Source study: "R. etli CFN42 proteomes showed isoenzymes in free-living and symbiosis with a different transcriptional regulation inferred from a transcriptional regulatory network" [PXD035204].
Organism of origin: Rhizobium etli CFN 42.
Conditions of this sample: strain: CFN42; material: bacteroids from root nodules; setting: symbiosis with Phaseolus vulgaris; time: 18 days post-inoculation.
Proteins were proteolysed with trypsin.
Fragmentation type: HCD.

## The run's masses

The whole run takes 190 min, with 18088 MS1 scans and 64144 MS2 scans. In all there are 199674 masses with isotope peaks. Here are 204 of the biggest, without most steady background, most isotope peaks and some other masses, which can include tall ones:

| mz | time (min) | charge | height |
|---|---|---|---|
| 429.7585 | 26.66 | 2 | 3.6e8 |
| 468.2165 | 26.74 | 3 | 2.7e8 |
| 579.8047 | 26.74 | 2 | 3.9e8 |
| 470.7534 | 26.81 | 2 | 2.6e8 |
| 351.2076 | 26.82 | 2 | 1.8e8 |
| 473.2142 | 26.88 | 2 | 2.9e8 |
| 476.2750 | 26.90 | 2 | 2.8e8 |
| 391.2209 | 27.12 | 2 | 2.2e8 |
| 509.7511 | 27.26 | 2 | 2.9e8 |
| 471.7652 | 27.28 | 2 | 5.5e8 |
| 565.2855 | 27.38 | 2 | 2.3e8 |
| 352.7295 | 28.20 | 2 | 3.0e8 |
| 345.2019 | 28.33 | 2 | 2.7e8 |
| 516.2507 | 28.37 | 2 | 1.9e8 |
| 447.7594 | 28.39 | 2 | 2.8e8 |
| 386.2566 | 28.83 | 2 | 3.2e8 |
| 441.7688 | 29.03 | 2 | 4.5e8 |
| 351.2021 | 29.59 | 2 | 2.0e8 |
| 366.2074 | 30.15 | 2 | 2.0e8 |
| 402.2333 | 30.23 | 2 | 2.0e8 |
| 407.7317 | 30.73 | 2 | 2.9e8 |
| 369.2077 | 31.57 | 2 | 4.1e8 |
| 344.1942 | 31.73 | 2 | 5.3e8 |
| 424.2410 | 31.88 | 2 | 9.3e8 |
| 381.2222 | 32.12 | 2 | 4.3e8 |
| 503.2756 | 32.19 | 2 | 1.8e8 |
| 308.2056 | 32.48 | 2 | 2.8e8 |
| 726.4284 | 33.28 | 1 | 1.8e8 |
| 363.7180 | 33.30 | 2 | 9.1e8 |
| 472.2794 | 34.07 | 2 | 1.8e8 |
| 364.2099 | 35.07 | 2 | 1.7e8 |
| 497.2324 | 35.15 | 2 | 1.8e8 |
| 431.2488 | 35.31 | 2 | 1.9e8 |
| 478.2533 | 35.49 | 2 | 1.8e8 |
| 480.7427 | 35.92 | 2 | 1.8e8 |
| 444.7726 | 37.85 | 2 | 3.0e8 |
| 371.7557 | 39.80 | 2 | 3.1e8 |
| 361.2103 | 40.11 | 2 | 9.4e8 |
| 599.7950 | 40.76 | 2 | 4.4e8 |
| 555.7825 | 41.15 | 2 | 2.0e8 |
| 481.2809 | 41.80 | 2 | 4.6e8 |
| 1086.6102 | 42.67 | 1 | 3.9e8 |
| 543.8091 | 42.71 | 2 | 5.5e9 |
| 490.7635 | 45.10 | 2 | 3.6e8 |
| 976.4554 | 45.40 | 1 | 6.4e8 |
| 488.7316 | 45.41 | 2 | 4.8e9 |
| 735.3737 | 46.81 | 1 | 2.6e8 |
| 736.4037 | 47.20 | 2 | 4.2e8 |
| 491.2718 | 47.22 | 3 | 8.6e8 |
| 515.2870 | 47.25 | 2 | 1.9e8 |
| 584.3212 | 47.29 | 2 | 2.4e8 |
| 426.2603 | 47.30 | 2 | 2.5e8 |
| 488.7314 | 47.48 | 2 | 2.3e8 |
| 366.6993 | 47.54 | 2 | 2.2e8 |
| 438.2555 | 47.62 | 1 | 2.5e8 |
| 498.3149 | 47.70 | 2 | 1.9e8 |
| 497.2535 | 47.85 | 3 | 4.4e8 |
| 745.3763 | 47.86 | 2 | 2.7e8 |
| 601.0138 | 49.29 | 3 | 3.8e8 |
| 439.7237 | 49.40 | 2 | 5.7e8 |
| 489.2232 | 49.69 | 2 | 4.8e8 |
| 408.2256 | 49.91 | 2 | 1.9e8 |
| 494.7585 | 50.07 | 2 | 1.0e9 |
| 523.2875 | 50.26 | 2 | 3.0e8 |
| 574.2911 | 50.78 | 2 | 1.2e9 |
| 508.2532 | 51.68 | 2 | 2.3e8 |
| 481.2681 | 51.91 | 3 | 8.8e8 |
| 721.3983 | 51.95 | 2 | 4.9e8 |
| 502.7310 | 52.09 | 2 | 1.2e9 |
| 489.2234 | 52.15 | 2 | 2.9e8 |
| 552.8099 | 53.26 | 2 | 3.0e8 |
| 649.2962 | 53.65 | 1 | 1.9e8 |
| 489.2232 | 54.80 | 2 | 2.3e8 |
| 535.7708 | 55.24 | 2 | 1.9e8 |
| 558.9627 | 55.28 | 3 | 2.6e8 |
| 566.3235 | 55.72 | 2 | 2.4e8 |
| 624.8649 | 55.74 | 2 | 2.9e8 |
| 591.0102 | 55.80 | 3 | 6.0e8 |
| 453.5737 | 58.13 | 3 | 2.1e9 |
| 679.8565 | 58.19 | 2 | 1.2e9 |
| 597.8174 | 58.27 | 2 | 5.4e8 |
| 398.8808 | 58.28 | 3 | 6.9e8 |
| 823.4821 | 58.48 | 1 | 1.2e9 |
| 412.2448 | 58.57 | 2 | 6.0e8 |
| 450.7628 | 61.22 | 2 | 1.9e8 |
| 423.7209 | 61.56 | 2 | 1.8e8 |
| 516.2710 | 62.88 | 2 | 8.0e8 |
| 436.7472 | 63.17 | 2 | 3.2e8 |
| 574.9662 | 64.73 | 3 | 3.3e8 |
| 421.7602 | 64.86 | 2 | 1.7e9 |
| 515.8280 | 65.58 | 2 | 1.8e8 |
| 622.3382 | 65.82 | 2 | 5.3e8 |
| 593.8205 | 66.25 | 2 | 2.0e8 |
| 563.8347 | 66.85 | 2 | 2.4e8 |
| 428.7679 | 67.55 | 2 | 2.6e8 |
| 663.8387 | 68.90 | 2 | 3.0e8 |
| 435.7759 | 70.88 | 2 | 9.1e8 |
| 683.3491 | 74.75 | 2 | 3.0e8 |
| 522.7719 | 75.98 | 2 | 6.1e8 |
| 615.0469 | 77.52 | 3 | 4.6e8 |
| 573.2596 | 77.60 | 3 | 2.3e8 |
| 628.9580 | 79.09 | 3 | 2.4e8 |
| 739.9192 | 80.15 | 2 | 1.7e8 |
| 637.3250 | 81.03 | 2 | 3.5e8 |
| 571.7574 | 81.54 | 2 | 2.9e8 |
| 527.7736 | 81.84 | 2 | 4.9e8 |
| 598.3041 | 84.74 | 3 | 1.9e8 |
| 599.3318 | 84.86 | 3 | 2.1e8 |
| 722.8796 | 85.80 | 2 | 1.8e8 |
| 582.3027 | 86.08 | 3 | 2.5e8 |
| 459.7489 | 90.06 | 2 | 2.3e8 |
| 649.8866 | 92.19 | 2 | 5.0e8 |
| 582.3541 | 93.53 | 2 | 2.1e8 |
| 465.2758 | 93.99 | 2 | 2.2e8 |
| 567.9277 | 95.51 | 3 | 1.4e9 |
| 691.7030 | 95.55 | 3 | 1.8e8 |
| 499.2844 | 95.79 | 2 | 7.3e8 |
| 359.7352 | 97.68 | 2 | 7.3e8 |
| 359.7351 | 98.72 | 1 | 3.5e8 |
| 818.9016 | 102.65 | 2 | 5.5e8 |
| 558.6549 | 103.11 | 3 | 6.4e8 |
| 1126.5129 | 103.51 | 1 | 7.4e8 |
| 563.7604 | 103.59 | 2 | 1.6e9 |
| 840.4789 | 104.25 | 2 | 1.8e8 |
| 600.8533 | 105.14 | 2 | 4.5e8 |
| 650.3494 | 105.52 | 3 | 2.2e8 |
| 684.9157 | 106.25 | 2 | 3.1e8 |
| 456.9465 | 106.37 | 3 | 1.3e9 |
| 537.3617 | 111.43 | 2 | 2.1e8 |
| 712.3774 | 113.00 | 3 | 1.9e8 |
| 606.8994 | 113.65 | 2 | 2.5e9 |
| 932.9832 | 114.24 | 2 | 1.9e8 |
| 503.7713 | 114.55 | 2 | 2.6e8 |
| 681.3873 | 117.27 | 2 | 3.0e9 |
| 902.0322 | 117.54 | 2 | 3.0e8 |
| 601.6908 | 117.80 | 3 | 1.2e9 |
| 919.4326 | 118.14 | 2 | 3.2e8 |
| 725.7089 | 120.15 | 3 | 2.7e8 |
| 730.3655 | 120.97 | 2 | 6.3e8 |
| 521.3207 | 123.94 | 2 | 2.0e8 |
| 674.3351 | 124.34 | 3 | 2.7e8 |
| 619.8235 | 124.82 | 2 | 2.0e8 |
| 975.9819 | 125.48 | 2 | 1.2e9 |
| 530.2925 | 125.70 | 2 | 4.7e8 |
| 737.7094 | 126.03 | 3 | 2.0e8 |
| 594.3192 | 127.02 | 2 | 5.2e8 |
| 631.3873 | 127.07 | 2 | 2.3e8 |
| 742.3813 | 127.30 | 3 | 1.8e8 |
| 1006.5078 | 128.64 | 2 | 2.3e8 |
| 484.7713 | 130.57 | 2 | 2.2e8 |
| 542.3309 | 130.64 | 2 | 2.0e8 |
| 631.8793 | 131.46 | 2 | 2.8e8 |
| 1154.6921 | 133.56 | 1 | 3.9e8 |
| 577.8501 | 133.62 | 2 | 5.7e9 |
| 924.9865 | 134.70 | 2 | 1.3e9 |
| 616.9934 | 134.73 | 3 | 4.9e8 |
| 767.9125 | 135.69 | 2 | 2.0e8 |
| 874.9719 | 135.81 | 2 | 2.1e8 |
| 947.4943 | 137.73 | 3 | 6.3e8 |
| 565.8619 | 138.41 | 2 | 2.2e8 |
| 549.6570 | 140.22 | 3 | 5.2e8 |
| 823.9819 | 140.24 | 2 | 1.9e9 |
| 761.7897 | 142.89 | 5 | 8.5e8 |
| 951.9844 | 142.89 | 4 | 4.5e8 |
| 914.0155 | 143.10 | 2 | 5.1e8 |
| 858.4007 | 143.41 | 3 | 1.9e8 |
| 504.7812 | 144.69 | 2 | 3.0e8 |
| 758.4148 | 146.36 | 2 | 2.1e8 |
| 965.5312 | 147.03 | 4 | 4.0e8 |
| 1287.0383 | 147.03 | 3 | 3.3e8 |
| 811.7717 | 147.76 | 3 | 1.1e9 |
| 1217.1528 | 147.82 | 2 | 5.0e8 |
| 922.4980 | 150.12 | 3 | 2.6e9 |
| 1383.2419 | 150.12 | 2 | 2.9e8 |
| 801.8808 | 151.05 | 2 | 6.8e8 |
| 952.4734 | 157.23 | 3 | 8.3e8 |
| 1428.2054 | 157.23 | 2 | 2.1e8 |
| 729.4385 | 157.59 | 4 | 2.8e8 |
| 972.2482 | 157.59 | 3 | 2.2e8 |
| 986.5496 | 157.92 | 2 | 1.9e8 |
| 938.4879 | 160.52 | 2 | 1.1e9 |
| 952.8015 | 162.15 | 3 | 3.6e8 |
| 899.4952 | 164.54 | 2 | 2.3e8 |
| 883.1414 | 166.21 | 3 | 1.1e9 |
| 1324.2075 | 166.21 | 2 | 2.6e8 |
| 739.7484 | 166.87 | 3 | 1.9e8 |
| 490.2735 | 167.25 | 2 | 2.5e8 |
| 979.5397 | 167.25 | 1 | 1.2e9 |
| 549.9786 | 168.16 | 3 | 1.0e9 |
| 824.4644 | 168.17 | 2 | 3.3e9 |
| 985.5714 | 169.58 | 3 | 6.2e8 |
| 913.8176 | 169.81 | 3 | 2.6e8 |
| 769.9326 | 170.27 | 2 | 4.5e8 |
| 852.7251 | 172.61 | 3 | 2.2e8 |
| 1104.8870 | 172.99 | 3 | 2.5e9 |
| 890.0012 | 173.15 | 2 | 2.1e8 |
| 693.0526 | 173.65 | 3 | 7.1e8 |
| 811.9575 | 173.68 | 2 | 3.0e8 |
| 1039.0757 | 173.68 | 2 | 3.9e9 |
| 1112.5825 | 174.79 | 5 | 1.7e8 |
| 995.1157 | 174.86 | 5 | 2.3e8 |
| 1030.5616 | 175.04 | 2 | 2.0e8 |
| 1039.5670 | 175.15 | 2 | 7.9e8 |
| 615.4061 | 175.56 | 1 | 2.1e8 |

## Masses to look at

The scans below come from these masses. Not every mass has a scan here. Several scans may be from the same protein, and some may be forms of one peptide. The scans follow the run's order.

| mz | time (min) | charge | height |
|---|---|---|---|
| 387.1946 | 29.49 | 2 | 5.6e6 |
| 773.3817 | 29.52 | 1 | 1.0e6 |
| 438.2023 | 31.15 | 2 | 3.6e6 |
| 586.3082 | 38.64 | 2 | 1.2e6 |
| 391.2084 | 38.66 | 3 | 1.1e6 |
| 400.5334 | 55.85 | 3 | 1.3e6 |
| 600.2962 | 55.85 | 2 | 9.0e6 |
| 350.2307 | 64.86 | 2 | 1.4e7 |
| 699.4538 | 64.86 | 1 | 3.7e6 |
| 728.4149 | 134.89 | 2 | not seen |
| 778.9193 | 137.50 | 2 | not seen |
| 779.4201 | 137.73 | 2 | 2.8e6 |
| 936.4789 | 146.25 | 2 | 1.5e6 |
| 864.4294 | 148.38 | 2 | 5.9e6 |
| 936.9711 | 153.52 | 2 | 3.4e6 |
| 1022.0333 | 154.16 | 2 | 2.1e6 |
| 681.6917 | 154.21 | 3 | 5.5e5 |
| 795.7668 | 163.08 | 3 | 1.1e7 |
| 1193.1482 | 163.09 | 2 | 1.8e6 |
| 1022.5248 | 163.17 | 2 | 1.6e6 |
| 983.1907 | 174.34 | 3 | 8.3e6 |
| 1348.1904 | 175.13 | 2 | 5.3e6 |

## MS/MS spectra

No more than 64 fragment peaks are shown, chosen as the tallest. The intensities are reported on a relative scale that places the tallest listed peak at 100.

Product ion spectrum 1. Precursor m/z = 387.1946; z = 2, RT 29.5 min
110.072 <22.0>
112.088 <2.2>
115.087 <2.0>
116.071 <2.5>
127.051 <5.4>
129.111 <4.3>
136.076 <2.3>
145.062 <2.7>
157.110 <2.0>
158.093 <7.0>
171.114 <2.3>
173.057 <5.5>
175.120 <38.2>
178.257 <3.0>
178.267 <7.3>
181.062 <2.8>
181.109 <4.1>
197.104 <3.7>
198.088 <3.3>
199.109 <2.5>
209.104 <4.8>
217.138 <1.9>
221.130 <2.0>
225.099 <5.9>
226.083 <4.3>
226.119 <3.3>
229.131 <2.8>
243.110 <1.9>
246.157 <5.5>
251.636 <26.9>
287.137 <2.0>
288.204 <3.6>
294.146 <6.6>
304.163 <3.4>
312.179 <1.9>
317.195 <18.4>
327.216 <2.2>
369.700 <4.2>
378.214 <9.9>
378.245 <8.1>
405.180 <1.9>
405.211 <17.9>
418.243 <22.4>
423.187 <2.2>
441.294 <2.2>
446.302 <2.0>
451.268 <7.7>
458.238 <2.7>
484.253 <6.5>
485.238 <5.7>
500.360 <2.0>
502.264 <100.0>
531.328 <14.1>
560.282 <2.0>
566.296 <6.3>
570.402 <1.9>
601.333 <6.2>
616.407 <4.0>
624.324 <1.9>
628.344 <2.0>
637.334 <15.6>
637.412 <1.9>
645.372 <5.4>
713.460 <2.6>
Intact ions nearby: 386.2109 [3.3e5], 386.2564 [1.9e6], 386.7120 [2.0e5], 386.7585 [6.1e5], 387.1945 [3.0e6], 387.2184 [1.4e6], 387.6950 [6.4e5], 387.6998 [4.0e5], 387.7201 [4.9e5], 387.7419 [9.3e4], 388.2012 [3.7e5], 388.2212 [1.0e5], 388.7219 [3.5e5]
Explained peaks:
175.120	y(1)+ +R
304.163	y(2)+ +E
405.211	y(3)+ +T
502.264	y(4)+ +P
251.636	y(4)++
601.333	y(5)+ +V
173.057	b(2)+ +GD
157.110	y(1)-H2O+
158.093	y(1)-NH3+
287.137	y(2)-NH3+
484.253	y(4)-H2O+
485.238	y(4)-NH3+
145.062	a(2)+
171.114	PT-CO internal
199.109	PT internal
112.088	immonium R-NH3
Leading candidate: GDVPTER
Reliability: very high

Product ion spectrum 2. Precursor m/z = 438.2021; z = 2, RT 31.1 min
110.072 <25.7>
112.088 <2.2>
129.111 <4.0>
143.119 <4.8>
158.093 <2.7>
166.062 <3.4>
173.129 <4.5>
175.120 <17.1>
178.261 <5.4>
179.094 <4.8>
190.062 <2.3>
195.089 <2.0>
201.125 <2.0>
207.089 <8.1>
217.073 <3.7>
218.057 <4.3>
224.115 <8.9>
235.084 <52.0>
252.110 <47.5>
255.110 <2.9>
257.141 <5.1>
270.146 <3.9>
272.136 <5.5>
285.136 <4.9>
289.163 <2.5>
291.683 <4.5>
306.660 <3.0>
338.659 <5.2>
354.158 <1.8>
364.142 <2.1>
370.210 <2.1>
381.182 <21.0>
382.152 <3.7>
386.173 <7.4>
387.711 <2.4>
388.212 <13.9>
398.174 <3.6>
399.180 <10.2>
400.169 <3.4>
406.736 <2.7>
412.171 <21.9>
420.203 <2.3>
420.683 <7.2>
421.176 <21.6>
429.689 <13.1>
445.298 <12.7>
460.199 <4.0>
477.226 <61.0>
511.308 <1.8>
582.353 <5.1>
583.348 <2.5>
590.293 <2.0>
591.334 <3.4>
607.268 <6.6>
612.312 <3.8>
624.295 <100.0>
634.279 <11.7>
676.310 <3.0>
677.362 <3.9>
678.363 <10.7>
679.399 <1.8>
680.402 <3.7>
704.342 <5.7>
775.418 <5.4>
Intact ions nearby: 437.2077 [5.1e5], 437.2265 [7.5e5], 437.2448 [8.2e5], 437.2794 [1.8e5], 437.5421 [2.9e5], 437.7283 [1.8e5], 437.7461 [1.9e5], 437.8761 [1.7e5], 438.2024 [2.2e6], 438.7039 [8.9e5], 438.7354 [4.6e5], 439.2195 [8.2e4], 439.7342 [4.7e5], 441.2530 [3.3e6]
Explained peaks:
175.120	y(1)+ +R
289.163	y(2)+ +N
420.203	y(3)+ +M
477.226	y(4)+ +G
624.295	y(5)+ +F
381.182	y(6)++ +H
252.110	b(2)+ +NH
399.180	b(3)+ +F
158.093	y(1)-NH3+
272.136	y(2)-NH3+
460.199	y(4)-NH3+
607.268	y(5)-NH3+
235.084	b(2)-NH3+
382.152	b(3)-NH3+
224.115	a(2)+
429.689	prec-NH3++
257.141	HF-CO internal
285.136	HF internal
110.072	immonium H
112.088	immonium R-NH3
Leading candidate: NHFGMNR
Reliability: very high

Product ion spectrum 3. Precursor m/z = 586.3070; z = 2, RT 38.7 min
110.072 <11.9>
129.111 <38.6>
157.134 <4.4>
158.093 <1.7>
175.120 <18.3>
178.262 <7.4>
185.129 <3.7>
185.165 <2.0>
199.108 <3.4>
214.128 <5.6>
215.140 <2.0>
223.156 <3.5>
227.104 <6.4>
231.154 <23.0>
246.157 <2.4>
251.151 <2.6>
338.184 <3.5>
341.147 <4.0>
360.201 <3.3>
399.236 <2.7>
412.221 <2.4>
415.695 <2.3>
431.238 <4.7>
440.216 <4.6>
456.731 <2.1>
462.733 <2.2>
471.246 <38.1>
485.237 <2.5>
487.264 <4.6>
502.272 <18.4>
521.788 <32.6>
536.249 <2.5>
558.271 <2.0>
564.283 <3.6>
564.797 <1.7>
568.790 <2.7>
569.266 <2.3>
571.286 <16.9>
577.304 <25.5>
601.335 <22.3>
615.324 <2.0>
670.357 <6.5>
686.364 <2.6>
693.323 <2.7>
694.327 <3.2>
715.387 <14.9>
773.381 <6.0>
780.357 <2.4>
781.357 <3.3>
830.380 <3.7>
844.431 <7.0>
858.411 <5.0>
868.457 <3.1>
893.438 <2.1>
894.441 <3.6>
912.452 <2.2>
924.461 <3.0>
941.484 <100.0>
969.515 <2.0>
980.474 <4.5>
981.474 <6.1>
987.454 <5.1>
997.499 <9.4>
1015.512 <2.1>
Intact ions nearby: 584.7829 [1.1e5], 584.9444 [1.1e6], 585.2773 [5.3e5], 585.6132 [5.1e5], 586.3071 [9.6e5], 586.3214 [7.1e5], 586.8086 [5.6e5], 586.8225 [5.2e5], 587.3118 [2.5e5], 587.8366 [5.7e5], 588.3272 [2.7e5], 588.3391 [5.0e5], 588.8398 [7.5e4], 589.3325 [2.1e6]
Against scan 1, this peptide measures about 398.22 Da heavier. Recurring here: scan 1's y(1)+ and y(5)+. Shifted by that mass: scan 1's b(2)+ to 571.286 (b(5)+ here).
Explained peaks:
175.120	y(1)+ +R
601.335	y(5)+
773.381	y(7)+ +GD
521.788	y(9)++ +LR
399.236	b(3)+ +ELR
571.286	b(5)+ +GD
670.357	b(6)+ +V
868.457	b(8)+ +PT
997.499	b(9)+ +E
158.093	y(1)-NH3+
485.237	y(4)-NH3+
912.452	y(8)-NH3+
456.731	y(8)-NH3++
980.474	b(9)-NH3+
215.140	a(2)+
577.304	prec-H2O++
Leading candidate: ELRGDVPTER
Reliability: very high

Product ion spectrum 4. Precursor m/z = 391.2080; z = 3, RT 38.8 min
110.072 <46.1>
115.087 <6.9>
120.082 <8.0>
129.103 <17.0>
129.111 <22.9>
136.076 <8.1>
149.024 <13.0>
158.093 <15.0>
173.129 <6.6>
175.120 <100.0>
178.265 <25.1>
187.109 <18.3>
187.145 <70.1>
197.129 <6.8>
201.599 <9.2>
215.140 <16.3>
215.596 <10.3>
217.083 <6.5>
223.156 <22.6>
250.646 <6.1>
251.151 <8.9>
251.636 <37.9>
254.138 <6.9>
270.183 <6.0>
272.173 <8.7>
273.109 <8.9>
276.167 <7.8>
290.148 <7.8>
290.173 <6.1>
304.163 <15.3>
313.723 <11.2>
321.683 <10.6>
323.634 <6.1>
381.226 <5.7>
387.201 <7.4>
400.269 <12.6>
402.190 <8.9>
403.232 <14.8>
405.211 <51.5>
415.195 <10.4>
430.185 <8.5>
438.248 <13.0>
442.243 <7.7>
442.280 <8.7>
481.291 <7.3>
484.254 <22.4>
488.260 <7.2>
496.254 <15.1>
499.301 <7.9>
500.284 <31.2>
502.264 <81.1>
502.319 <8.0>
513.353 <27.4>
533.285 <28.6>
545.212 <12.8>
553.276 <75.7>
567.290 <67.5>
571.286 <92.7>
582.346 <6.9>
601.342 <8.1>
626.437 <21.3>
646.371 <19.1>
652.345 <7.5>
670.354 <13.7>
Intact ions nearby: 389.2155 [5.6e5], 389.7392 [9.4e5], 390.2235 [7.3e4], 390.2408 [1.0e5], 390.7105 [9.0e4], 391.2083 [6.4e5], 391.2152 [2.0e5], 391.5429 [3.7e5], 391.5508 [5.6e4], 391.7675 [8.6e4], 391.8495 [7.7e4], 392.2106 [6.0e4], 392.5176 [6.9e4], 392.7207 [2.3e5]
Same neutral mass as scan 3, in a different charge state and at about the same time. The peaks in common include scan 3's b(5)+, b(6)+ and y(1)+.
Explained peaks:
175.120	y(1)+ +R
304.163	y(2)+ +E
405.211	y(3)+ +T
502.264	y(4)+ +P
251.636	y(4)++
571.286	b(5)+
670.354	b(6)+ +V
158.093	y(1)-NH3+
387.201	y(3)-H2O+
484.254	y(4)-H2O+
381.226	b(3)-H2O+
438.248	b(4)-H2O+
553.276	b(5)-H2O+
652.345	b(6)-H2O+
215.140	a(2)+
197.129	VP internal
442.243	LRGD internal
Leading candidate: ELRGDVPTER
Reliability: very high

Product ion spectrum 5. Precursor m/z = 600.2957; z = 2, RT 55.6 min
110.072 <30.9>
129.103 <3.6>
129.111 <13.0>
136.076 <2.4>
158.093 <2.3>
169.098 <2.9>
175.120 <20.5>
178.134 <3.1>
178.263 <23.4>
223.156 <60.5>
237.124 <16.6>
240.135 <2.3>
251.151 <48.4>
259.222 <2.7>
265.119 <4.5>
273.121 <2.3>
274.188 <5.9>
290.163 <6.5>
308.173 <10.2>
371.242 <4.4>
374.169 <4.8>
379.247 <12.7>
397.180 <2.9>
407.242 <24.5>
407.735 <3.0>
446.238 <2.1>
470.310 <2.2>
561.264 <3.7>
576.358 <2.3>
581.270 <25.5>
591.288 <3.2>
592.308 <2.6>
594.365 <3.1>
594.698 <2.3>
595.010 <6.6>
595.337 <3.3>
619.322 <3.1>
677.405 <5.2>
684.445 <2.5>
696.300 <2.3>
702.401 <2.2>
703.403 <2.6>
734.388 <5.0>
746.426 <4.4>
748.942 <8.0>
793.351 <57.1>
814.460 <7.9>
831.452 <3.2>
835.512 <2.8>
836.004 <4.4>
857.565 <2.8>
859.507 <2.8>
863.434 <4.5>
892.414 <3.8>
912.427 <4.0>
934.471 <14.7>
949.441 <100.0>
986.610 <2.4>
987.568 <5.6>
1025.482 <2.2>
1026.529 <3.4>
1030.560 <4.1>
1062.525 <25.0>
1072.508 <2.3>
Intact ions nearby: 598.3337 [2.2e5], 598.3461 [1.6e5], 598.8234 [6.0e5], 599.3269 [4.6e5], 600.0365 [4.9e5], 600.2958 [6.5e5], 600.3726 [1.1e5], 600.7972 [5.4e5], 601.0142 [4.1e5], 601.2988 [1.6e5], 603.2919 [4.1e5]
Explained peaks:
175.120	y(1)+ +R
581.270	y(5)+
696.300	y(6)+ +D
793.351	y(7)+ +P
397.180	y(7)++
892.414	y(8)+ +V
949.441	y(9)+ +G
1062.525	y(10)+ +I
251.151	b(2)+ +HI
308.173	b(3)+ +G
407.242	b(4)+ +V
619.322	b(6)+ +PD
1025.482	b(10)+
158.093	y(1)-NH3+
273.121	y(2)-NH3+
290.163	b(3)-H2O+
223.156	a(2)+
379.247	a(4)+
591.288	prec-H2O++
110.072	immonium H
136.076	immonium Y
Leading candidate: HIGVPDGAYDR
Reliability: very high

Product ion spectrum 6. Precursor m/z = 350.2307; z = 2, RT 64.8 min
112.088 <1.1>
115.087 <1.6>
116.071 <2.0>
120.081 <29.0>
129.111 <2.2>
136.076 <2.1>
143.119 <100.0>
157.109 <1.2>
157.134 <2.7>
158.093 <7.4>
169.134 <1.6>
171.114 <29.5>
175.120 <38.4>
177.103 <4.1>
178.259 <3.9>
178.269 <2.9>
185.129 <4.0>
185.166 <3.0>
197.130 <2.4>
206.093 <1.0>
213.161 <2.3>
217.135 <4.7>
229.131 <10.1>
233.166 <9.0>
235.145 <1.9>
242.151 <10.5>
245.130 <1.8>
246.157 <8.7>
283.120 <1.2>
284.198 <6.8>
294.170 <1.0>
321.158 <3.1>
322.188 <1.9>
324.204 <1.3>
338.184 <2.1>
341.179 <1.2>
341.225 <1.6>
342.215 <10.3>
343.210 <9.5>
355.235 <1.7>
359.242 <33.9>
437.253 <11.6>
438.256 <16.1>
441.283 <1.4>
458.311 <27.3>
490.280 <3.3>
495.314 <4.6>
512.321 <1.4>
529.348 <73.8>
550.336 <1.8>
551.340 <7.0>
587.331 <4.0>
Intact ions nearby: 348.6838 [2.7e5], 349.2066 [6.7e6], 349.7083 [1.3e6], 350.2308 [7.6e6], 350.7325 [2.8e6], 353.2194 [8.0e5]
Explained peaks:
175.120	y(1)+ +R
246.157	y(2)+ +A
359.242	y(3)+ +L
458.311	y(4)+ +V
529.348	y(5)+ +A
171.114	b(2)+ +GL
242.151	b(3)+ +A
157.109	y(1)-H2O+
158.093	y(1)-NH3+
229.131	y(2)-NH3+
342.215	y(3)-NH3+
441.283	y(4)-NH3+
512.321	y(5)-NH3+
143.119	a(2)+
157.134	LA-CO internal
185.129	LA internal
185.166	VL-CO internal
213.161	VL internal
284.198	LAV internal
355.235	AVLA internal
112.088	immonium R-NH3
Leading candidate: GLAVLAR
Reliability: high

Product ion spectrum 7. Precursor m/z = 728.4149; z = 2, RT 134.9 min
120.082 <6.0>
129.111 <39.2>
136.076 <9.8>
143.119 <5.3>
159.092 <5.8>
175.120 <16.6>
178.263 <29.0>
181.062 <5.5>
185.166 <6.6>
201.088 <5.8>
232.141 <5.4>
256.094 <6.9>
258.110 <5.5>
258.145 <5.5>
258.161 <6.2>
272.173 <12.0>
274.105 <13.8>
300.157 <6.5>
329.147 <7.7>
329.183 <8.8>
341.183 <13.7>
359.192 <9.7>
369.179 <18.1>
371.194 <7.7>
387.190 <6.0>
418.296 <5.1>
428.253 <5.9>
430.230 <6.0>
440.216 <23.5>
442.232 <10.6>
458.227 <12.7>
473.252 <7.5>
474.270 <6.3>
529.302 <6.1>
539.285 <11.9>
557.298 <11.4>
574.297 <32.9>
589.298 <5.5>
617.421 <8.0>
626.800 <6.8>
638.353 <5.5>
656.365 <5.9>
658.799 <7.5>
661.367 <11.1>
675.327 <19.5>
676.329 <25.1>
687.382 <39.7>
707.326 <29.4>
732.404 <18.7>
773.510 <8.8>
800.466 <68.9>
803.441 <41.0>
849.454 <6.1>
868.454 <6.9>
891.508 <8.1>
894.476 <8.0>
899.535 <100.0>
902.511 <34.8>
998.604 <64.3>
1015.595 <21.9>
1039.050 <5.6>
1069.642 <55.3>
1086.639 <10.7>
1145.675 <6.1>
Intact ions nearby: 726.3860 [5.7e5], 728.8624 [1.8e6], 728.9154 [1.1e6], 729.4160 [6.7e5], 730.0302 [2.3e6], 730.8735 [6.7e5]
Explained peaks:
175.120	y(1)+ +R
272.173	y(2)+ +P
473.252	y(4)+ +NS
574.297	y(5)+ +T
687.382	y(6)+ +I
800.466	y(7)+ +L
899.535	y(8)+ +V
998.604	y(9)+ +V
1069.642	y(10)+ +A
274.105	b(3)+ +ESG
387.190	b(4)+ +L
458.227	b(5)+ +A
557.298	b(6)+ +V
656.365	b(7)+ +V
256.094	b(3)-H2O+
369.179	b(4)-H2O+
440.216	b(5)-H2O+
539.285	b(6)-H2O+
638.353	b(7)-H2O+
359.192	a(4)+
430.230	a(5)+
529.302	a(6)+
258.145	SGL internal
329.183	ITN internal
Leading candidate: ESGLAVVLITNSPR
Reliability: very high

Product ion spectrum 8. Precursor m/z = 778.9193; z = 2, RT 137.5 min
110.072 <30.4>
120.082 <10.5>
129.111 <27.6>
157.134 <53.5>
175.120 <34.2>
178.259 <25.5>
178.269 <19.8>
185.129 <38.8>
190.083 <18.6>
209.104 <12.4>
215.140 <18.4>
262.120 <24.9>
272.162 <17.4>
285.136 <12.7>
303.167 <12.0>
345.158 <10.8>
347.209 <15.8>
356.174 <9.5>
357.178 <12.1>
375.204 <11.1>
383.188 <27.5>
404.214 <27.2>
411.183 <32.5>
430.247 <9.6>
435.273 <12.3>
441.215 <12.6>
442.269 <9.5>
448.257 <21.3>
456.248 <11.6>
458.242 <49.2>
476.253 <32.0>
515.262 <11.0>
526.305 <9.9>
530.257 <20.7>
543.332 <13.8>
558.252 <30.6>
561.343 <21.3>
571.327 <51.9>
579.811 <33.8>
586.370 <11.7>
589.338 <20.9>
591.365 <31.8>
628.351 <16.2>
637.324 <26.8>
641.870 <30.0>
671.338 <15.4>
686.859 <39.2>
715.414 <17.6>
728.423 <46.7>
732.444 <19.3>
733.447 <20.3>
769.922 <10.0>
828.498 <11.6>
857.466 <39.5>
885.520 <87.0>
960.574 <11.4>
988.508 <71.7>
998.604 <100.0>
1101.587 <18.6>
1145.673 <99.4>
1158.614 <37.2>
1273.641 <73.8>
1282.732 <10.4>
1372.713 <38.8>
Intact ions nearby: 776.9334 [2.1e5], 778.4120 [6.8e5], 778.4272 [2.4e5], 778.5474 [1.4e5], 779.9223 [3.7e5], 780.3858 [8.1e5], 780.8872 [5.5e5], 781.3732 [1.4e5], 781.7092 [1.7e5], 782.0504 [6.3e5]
Explained peaks:
175.120	y(1)+ +R
435.273	y(3)+ +FI
591.365	y(5)+ +GV
728.423	y(6)+ +H
857.466	y(7)+ +E
988.508	y(8)+ +M
1101.587	y(9)+ +L
1158.614	y(10)+ +G
579.811	y(10)++
1273.641	y(11)+ +D
637.324	y(11)++
1372.713	y(12)+ +V
686.859	y(12)++
185.129	b(2)+ +AI
456.248	b(5)+ +VDG
157.134	a(2)+
769.922	prec-H2O++
110.072	immonium H
120.082	immonium F
Leading candidate: AIVDGLMEHGVFIR
Reliability: very high
Probable second peptide in the scan: MAAHFLGIELNAIR (2+, m/z 778.43): b(4)+ 411.183, b(5)+ 558.252, y(5)+ 586.370, b(6)+ 671.338, y(6)+ 715.414, y(7)+ 828.498, y(8)+ 885.520, y(9)+ 998.604, y(10)+ 1145.673, y(11)+ 1282.732

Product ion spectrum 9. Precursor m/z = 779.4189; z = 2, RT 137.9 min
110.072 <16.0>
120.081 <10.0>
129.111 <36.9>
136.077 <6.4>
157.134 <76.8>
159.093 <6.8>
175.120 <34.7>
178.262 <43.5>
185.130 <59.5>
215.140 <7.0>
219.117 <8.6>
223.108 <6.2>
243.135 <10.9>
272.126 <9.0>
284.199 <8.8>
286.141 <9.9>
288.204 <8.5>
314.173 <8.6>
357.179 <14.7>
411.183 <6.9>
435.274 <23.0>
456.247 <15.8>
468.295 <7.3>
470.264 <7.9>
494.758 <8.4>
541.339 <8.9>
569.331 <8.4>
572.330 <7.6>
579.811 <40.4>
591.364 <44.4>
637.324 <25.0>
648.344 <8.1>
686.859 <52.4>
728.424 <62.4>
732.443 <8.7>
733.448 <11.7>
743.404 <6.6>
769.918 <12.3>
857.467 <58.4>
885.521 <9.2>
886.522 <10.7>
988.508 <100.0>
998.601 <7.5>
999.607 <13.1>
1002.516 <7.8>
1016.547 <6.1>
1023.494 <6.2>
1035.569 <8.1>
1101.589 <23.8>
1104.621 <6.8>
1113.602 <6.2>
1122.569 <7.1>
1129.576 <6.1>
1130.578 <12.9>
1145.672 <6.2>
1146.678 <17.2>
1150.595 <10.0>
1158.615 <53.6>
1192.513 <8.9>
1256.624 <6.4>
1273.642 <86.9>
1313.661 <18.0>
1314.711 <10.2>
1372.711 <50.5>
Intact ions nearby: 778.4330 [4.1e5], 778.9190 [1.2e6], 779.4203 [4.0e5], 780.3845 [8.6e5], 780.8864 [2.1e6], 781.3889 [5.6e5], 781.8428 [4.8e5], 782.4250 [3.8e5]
Explained peaks:
175.120	y(1)+ +R
288.204	y(2)+ +I
435.274	y(3)+ +F
591.364	y(5)+ +GV
728.424	y(6)+ +H
857.467	y(7)+ +E
988.508	y(8)+ +M
494.758	y(8)++
1101.589	y(9)+ +L
1158.615	y(10)+ +G
579.811	y(10)++
1273.642	y(11)+ +D
637.324	y(11)++
1372.711	y(12)+ +V
686.859	y(12)++
743.404	y(13)++ +I
185.130	b(2)+ +AI
284.199	b(3)+ +V
456.247	b(5)+ +DG
569.331	b(6)+ +L
1023.494	b(10)+
1122.569	b(11)+ +V
1256.624	y(11)-NH3+
157.134	a(2)+
541.339	a(6)+
769.918	prec-H2O++
272.126	VDG internal
286.141	DGL internal
110.072	immonium H
120.081	immonium F
Leading candidate: AIVDGLMEHGVFIR with an M+1 precursor
Reliability: very high

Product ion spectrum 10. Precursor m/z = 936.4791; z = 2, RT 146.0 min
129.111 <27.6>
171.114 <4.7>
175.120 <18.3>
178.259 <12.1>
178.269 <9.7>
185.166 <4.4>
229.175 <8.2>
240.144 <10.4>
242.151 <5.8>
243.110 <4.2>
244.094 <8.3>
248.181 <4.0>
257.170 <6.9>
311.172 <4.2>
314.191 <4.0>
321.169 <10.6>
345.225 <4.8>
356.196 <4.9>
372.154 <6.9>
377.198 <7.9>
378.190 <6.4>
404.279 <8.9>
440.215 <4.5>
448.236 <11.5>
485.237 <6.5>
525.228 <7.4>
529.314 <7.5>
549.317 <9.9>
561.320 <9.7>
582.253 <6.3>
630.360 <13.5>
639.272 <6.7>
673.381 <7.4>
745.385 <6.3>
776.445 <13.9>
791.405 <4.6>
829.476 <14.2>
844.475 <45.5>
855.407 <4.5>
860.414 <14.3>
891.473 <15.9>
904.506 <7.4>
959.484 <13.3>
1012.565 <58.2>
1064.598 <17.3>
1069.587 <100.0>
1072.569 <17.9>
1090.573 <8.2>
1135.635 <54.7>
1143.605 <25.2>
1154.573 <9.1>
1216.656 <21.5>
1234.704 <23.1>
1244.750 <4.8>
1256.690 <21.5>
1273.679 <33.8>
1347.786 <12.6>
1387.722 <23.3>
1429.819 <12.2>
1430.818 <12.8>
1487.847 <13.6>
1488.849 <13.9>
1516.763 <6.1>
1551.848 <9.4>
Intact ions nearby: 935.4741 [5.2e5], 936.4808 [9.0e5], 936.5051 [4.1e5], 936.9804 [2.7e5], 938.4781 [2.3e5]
Explained peaks:
175.120	y(1)+ +R
377.198	y(3)+ +AM
448.236	y(4)+ +A
561.320	y(5)+ +L
844.475	y(8)+ +PSV
1012.565	y(10)+ +PA
1069.587	y(11)+ +G
1216.656	y(12)+ +F
1273.679	y(13)+ +G
1387.722	y(14)+ +N
1516.763	y(15)+ +E
171.114	b(2)+ +IG
242.151	b(3)+ +A
356.196	b(4)+ +N
485.237	b(5)+ +E
582.253	b(6)-NH3+
639.272	b(7)-NH3+
243.110	GAN internal
244.094	NE internal
372.154	GANE internal
Leading candidate: IGANENGFGPAPSVLAAMR
Reliability: very high

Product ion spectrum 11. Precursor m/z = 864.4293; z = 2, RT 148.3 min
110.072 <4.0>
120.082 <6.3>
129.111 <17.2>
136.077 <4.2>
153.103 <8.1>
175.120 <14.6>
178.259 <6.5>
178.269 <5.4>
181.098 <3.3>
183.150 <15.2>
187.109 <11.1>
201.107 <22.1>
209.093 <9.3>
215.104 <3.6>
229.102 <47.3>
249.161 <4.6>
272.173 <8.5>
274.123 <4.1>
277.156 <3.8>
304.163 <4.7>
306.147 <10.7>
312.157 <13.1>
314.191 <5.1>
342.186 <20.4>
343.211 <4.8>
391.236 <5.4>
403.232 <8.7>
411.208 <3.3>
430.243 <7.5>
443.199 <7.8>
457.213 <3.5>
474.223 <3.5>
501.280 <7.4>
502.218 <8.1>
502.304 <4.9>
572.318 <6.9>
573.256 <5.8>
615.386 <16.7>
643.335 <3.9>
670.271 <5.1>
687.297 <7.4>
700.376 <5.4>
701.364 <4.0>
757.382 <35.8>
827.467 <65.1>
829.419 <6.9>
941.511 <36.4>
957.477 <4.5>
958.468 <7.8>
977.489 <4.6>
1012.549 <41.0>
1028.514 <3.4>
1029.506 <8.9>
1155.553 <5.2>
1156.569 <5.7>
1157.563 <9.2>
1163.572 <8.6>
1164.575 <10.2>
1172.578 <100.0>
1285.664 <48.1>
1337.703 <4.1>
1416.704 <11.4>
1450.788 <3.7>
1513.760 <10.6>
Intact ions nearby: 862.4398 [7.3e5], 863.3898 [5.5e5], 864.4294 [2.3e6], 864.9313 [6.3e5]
Explained peaks:
175.120	y(1)+ +R
304.163	y(2)+ +E
403.232	y(3)+ +V
502.304	y(4)+ +V
615.386	y(5)+ +L
827.467	y(7)+ +PD
941.511	y(8)+ +N
1012.549	y(9)+ +A
1172.578	y(10)+ +C(cam)
1285.664	y(11)+ +I
643.335	y(11)++
1416.704	y(12)+ +M
1513.760	y(13)+ +P
757.382	y(13)++
215.104	b(2)+ +DV
312.157	b(3)+ +P
443.199	b(4)+ +M
1155.553	y(10)-NH3+
187.109	a(2)+
201.107	PM-CO internal
229.102	PM internal
274.123	IC(cam) internal
342.186	PMI internal
502.218	PMIC(cam) internal
573.256	PMIC(cam)A internal
687.297	PMIC(cam)AN internal
Leading candidate: DVPMIC(cam)ANPDLVVER
Reliability: very high

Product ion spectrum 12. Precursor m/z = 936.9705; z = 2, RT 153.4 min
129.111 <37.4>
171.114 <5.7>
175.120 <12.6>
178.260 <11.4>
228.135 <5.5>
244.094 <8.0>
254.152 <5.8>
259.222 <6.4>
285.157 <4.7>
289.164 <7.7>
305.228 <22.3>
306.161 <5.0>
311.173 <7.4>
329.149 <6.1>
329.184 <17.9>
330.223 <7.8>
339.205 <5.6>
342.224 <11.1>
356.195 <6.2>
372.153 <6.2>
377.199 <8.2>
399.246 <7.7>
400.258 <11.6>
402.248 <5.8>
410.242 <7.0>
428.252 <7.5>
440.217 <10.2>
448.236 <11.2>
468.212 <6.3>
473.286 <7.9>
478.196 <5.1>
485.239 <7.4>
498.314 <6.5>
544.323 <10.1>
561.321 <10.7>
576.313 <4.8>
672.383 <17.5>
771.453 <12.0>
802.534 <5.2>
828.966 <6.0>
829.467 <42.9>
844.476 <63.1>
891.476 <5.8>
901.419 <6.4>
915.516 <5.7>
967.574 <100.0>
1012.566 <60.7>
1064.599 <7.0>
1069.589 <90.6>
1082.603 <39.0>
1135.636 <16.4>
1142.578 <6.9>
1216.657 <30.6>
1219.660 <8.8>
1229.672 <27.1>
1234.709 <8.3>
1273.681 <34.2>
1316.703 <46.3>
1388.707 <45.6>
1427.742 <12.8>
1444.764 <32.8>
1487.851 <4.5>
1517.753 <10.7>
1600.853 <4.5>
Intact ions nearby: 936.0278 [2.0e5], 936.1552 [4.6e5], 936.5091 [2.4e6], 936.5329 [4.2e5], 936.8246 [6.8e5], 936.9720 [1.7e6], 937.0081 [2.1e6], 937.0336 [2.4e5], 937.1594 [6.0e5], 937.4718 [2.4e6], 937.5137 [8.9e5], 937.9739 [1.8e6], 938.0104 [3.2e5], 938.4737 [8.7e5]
Against scan 10, the neutral mass is about 0.98 Da heavier. The peaks in common include that scan's y(3)+, y(4)+, y(5)+, y(8)+, y(10)+, y(11)+, y(12)+ and y(13)+. Moved by the same mass: that scan's y(14)+ to 1388.707, y(15)+ to 1517.753.
Explained peaks:
175.120	y(1)+ +R
306.161	y(2)+ +M
377.199	y(3)+ +A
448.236	y(4)+ +A
561.321	y(5)+ +L
844.476	y(8)+ +PSV
915.516	y(9)+ +A
1012.566	y(10)+ +P
1069.589	y(11)+ +G
1216.657	y(12)+ +F
1273.681	y(13)+ +G
1388.707	y(14)+ +N(deam)
1517.753	y(15)+ +E
171.114	b(2)+ +IG
356.195	b(4)+ +AN
485.239	b(5)+ +E
468.212	b(5)-NH3+
372.153	GANE internal
Leading candidate: IGANEN(deam)GFGPAPSVLAAMR
Reliability: very high

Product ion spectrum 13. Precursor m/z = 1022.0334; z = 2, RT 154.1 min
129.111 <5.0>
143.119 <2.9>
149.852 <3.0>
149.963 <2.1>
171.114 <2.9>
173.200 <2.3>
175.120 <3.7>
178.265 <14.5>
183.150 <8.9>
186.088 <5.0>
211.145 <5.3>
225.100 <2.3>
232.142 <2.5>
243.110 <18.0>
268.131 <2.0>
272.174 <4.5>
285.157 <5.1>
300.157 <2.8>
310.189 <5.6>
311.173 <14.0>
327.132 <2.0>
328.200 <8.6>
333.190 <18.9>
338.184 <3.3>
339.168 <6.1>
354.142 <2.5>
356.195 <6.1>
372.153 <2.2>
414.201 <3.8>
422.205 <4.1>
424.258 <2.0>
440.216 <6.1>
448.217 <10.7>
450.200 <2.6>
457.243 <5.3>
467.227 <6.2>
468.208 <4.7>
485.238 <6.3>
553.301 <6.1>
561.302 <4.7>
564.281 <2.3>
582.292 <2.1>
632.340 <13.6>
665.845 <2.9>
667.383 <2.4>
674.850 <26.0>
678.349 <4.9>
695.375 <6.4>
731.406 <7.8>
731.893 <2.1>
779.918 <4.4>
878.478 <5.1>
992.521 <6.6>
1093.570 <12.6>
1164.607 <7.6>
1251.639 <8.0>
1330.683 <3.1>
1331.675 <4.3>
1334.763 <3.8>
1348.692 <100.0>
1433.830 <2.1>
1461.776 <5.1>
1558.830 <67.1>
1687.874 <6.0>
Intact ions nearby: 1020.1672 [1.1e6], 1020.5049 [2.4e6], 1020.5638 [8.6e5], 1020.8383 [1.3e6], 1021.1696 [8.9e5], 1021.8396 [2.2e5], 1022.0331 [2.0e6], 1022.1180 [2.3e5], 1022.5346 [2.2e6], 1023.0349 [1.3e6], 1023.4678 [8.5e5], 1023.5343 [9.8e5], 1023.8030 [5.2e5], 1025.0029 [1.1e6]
Explained peaks:
175.120	y(1)+ +R
232.142	y(2)+ +G
333.190	y(3)+ +T
448.217	y(4)+ +D
561.302	y(5)+ +I
632.340	y(6)+ +A
731.406	y(7)+ +V
878.478	y(8)+ +F
992.521	y(9)+ +N
1093.570	y(10)+ +T
1164.607	y(11)+ +A
1251.639	y(12)+ +S
1348.692	y(13)+ +P
674.850	y(13)++
1461.776	y(14)+ +L
1558.830	y(15)+ +P
779.918	y(15)++
1687.874	y(16)+ +E
186.088	b(2)+ +AN
243.110	b(3)+ +G
356.195	b(4)+ +L
485.238	b(5)+ +E
582.292	b(6)+ +P
695.375	b(7)+ +L
1330.683	y(13)-H2O+
1331.675	y(13)-NH3+
665.845	y(13)-H2O++
225.100	b(3)-H2O+
338.184	b(4)-H2O+
339.168	b(4)-NH3+
467.227	b(5)-H2O+
468.208	b(5)-NH3+
564.281	b(6)-H2O+
678.349	b(7)-NH3+
328.200	a(4)+
457.243	a(5)+
667.383	a(7)+
143.119	GL-CO internal
171.114	GL internal
183.150	PL-CO internal
211.145	PL internal
285.157	NGL internal
300.157	GLE internal
414.201	NGLE internal
Leading candidate: ANGLEPLPSATNFVAIDTGR
Reliability: very high

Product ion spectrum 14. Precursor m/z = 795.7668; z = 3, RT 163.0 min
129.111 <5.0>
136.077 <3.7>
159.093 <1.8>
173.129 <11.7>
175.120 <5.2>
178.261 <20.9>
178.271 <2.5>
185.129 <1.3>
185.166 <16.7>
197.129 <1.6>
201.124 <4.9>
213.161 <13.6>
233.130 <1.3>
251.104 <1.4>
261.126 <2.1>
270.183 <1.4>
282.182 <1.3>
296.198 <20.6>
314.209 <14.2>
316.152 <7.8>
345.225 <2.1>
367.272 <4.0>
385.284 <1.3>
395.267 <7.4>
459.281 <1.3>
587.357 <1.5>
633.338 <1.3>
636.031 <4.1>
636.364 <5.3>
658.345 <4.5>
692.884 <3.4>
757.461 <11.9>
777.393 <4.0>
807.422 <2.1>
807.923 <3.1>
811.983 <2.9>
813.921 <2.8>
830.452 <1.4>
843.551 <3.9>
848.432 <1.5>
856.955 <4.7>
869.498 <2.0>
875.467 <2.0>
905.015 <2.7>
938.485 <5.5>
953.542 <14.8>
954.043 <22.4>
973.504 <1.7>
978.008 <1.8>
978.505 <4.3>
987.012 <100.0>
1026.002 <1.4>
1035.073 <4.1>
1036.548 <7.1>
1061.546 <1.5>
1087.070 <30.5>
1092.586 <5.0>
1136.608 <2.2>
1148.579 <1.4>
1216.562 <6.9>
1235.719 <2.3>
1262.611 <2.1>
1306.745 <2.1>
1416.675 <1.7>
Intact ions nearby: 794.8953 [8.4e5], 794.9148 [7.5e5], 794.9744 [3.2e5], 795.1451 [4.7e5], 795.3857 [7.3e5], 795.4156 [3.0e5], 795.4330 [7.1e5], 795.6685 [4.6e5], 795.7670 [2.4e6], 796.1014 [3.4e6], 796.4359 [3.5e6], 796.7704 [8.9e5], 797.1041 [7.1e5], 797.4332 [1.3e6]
Explained peaks:
175.120	y(1)+ +R
345.225	y(3)+ +AV
587.357	y(5)+ +LE
757.461	y(7)+ +GL
692.884	y(12)++
807.422	y(14)++ +ND
856.955	y(15)++ +V
938.485	y(16)++ +Y
987.012	y(17)++ +P
1036.548	y(18)++ +V
1087.070	y(19)++ +T
1136.608	y(20)++ +V
213.161	b(2)+ +LV
314.209	b(3)+ +T
978.008	y(17)-H2O++
978.505	y(17)-NH3++
296.198	b(3)-H2O+
395.267	b(4)-H2O+
185.166	a(2)+
173.129	VT-CO internal
197.129	VP internal
201.124	VT internal
233.130	PY-CO internal
261.126	PY internal
136.077	immonium Y
807.923	y(14)++ isotope
Leading candidate: LVTVPYVNDRENLDGLLEAVR
Reliability: very high

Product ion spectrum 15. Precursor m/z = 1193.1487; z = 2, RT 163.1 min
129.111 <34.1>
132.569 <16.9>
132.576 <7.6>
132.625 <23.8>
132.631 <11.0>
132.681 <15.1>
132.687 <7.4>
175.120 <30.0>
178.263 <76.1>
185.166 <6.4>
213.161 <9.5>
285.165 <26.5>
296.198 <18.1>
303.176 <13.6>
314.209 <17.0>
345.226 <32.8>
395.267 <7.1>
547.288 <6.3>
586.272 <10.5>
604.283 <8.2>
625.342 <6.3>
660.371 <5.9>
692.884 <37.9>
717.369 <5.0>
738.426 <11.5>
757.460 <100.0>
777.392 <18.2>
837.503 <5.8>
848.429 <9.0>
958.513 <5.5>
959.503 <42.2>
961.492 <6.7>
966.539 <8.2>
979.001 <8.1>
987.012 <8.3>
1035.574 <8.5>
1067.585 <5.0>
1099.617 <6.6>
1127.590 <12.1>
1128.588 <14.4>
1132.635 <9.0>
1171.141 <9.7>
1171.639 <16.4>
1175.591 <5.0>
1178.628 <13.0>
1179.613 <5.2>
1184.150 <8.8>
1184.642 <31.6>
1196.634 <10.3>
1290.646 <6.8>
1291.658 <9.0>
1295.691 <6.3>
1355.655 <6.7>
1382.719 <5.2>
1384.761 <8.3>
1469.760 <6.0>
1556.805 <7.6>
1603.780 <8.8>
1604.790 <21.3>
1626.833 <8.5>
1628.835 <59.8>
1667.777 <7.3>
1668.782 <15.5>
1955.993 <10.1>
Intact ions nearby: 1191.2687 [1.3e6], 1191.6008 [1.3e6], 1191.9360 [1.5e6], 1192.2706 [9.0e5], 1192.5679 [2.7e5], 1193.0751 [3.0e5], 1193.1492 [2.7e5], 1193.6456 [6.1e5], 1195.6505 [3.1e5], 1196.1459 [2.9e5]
Same neutral mass as scan 14, in a different charge state and at about the same time. Recurring here: scan 14's b(2)+, b(3)+, y(1)+, y(3)+, y(7)+, y(12)++ and y(17)++.
Explained peaks:
175.120	y(1)+ +R
345.226	y(3)+ +AV
757.460	y(7)+
1099.617	y(10)+ +NLD
1384.761	y(12)+ +RE
692.884	y(12)++
987.012	y(17)++
213.161	b(2)+ +LV
314.209	b(3)+ +T
1628.835	b(14)+
1955.993	y(17)-NH3+
296.198	b(3)-H2O+
395.267	b(4)-H2O+
1382.719	b(12)-H2O+
185.166	a(2)+
1184.150	prec-H2O++
1184.642	prec-NH3++
Leading candidate: LVTVPYVNDRENLDGLLEAVR
Reliability: high

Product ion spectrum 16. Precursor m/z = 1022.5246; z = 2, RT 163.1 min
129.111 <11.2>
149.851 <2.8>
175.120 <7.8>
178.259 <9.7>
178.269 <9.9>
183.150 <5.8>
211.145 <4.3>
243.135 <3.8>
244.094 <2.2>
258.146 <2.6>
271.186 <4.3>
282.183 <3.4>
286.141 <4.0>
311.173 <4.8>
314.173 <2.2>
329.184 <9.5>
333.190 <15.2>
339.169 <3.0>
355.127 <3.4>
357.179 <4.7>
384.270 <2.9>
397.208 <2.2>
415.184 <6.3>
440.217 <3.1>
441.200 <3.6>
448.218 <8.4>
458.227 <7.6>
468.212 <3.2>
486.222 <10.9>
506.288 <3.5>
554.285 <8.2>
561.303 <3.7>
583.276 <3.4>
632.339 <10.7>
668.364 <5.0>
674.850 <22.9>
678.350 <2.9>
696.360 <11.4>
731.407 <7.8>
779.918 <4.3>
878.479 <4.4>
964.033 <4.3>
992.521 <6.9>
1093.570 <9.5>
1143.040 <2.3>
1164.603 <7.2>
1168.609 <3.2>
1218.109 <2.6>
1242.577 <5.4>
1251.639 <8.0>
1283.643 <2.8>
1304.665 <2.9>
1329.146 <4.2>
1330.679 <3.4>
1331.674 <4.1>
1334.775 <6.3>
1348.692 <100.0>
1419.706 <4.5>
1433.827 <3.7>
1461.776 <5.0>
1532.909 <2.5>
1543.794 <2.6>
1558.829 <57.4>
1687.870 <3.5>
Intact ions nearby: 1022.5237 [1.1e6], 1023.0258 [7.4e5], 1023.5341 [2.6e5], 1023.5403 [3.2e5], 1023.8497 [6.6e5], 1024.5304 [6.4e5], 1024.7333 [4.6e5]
Relative to scan 13, the neutral mass is about 0.98 Da heavier. Recurring here: scan 13's y(11)+, y(12)+, y(13)+, y(13)++, y(14)+, y(15)+, y(15)++ and y(16)+. Moved by the same mass: scan 13's b(3)+ to 244.094, b(4)+ to 357.179, b(5)+ to 486.222, b(6)+ to 583.276, b(7)+ to 696.360.
Explained peaks:
175.120	y(1)+ +R
333.190	y(3)+ +TG
448.218	y(4)+ +D
561.303	y(5)+ +I
632.339	y(6)+ +A
731.407	y(7)+ +V
878.479	y(8)+ +F
992.521	y(9)+ +N
1093.570	y(10)+ +T
1164.603	y(11)+ +A
1251.639	y(12)+ +S
1348.692	y(13)+ +P
674.850	y(13)++
1461.776	y(14)+ +L
1558.829	y(15)+ +P
779.918	y(15)++
1687.870	y(16)+ +E
244.094	b(3)+ +AN(deam)G
357.179	b(4)+ +L
486.222	b(5)+ +E
583.276	b(6)+ +P
696.360	b(7)+ +L
1330.679	y(13)-H2O+
1331.674	y(13)-NH3+
339.169	b(4)-H2O+
468.212	b(5)-H2O+
678.350	b(7)-H2O+
329.184	a(4)+
458.227	a(5)+
668.364	a(7)+
183.150	PL-CO internal
211.145	PL internal
243.135	LE internal
286.141	N(deam)GL internal
397.208	GLEP internal
415.184	N(deam)GLE internal
Leading candidate: AN(deam)GLEPLPSATNFVAIDTGR
Reliability: high

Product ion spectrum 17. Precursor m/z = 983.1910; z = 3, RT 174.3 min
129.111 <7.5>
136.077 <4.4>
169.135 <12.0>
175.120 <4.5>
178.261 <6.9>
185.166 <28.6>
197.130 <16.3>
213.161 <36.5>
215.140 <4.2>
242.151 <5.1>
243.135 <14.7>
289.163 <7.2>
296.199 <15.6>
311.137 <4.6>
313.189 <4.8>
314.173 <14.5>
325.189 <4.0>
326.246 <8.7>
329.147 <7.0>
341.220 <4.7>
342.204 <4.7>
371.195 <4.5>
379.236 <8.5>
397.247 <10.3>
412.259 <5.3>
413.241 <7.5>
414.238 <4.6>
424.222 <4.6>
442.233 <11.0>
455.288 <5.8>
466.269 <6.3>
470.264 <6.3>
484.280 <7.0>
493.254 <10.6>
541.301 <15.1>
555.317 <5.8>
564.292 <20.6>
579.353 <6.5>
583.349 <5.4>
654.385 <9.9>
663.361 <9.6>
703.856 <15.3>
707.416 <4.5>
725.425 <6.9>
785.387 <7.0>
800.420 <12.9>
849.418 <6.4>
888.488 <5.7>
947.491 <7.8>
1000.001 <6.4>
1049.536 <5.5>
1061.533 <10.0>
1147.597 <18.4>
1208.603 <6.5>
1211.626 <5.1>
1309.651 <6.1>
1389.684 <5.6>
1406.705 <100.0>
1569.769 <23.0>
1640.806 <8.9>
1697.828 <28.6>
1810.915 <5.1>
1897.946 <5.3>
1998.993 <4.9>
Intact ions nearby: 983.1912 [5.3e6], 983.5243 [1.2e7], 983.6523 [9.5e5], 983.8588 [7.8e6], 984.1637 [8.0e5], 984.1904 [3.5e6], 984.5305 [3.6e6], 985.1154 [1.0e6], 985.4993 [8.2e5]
Explained peaks:
175.120	y(1)+ +R
289.163	y(3)+ +GG
493.254	y(5)+ +GF
564.292	y(6)+ +A
663.361	y(7)+ +V
800.420	y(8)+ +H
947.491	y(9)+ +F
1061.533	y(10)+ +N
1208.603	y(11)+ +F
1309.651	y(12)+ +T
1406.705	y(13)+ +P
703.856	y(13)++
1569.769	y(14)+ +Y
785.387	y(14)++
1640.806	y(15)+ +A
1697.828	y(16)+ +G
849.418	y(16)++
1810.915	y(17)+ +L
1897.946	y(18)+ +S
1998.993	y(19)+ +T
1000.001	y(19)++
1049.536	y(20)++ +V
1147.597	y(22)++ +PV
1211.626	y(24)++ +GA
213.161	b(2)+ +LV
326.246	b(3)+ +I
455.288	b(4)+ +E
583.349	b(6)+ +AG
654.385	b(7)+ +A
1389.684	y(13)-NH3+
185.166	a(2)+
169.135	PV-CO internal
197.130	PV internal
215.140	IE-CO internal
242.151	LGA internal
243.135	IE internal
296.199	PVV internal
314.173	IEA internal
325.189	GAPV internal
329.147	EAGA internal
342.204	VIE internal
371.195	IEAG internal
397.247	PVVT internal
413.241	VIEA internal
484.280	PVVTS internal
136.077	immonium Y
Leading candidate: LVIEAGAPVVTSLGAYPTFNFHVAGFGGR
Reliability: very high

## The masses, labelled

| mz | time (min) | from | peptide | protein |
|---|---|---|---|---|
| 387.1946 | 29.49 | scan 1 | GDVPTER | Hydrolase, haloacid dehalogenase-like family protein (Q2KBZ5) |
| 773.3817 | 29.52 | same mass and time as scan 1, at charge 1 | GDVPTER | Hydrolase, haloacid dehalogenase-like family protein (Q2KBZ5) |
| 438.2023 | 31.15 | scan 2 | NHFGMNR | hisCch1 |
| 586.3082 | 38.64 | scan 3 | ELRGDVPTER | Hydrolase, haloacid dehalogenase-like family protein (Q2KBZ5) |
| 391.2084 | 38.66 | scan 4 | ELRGDVPTER | Hydrolase, haloacid dehalogenase-like family protein (Q2KBZ5) |
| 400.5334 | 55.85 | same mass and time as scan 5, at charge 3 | HIGVPDGAYDR | Hydrolase, haloacid dehalogenase-like family protein (Q2KBZ5) |
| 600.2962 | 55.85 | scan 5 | HIGVPDGAYDR | Hydrolase, haloacid dehalogenase-like family protein (Q2KBZ5) |
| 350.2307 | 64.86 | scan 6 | GLAVLAR | hisCch1 |
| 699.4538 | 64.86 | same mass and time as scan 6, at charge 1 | GLAVLAR | hisCch1 |
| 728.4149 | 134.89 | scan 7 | ESGLAVVLITNSPR | Hydrolase, haloacid dehalogenase-like family protein (Q2KBZ5) |
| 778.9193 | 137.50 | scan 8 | AIVDGLMEHGVFIR | hisCch1 |
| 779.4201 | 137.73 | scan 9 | AIVDGLMEHGVFIR with an M+1 precursor | hisCch1 |
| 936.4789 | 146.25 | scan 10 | IGANENGFGPAPSVLAAMR | hisCch1 |
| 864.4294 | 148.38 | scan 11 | DVPMIC(cam)ANPDLVVER | Hydrolase, haloacid dehalogenase-like family protein (Q2KBZ5) |
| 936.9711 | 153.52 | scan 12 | IGANEN(deam)GFGPAPSVLAAMR | hisCch1 |
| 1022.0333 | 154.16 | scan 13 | ANGLEPLPSATNFVAIDTGR | hisCch1 |
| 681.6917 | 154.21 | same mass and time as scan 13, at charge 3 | ANGLEPLPSATNFVAIDTGR | hisCch1 |
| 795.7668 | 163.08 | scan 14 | LVTVPYVNDRENLDGLLEAVR | hisCch1 |
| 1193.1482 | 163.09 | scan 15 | LVTVPYVNDRENLDGLLEAVR | hisCch1 |
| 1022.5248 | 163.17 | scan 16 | AN(deam)GLEPLPSATNFVAIDTGR | hisCch1 |
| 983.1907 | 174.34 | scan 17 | LVIEAGAPVVTSLGAYPTFNFHVAGFGGR | hisCch1 |
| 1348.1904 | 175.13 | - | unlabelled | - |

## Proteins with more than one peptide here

- Scans 1, 3, 4, 5, 7 and 11: 5 peptides of Hydrolase, haloacid dehalogenase-like family protein (RHE_CH00830, Q2KBZ5). These scans cover residues 45-58, 69-79, 153-167 and 209-218 of its 282 residues.
- Scans 2, 6, 8, 9, 10, 12, 13, 14, 15, 16 and 17: 7 peptides of Histidinol-phosphate aminotransferase protein (hisCch1, Q2KAK0). These scans cover residues 31-56, 104-153, 253-259, 295-314 and 321-334 of its 370 residues.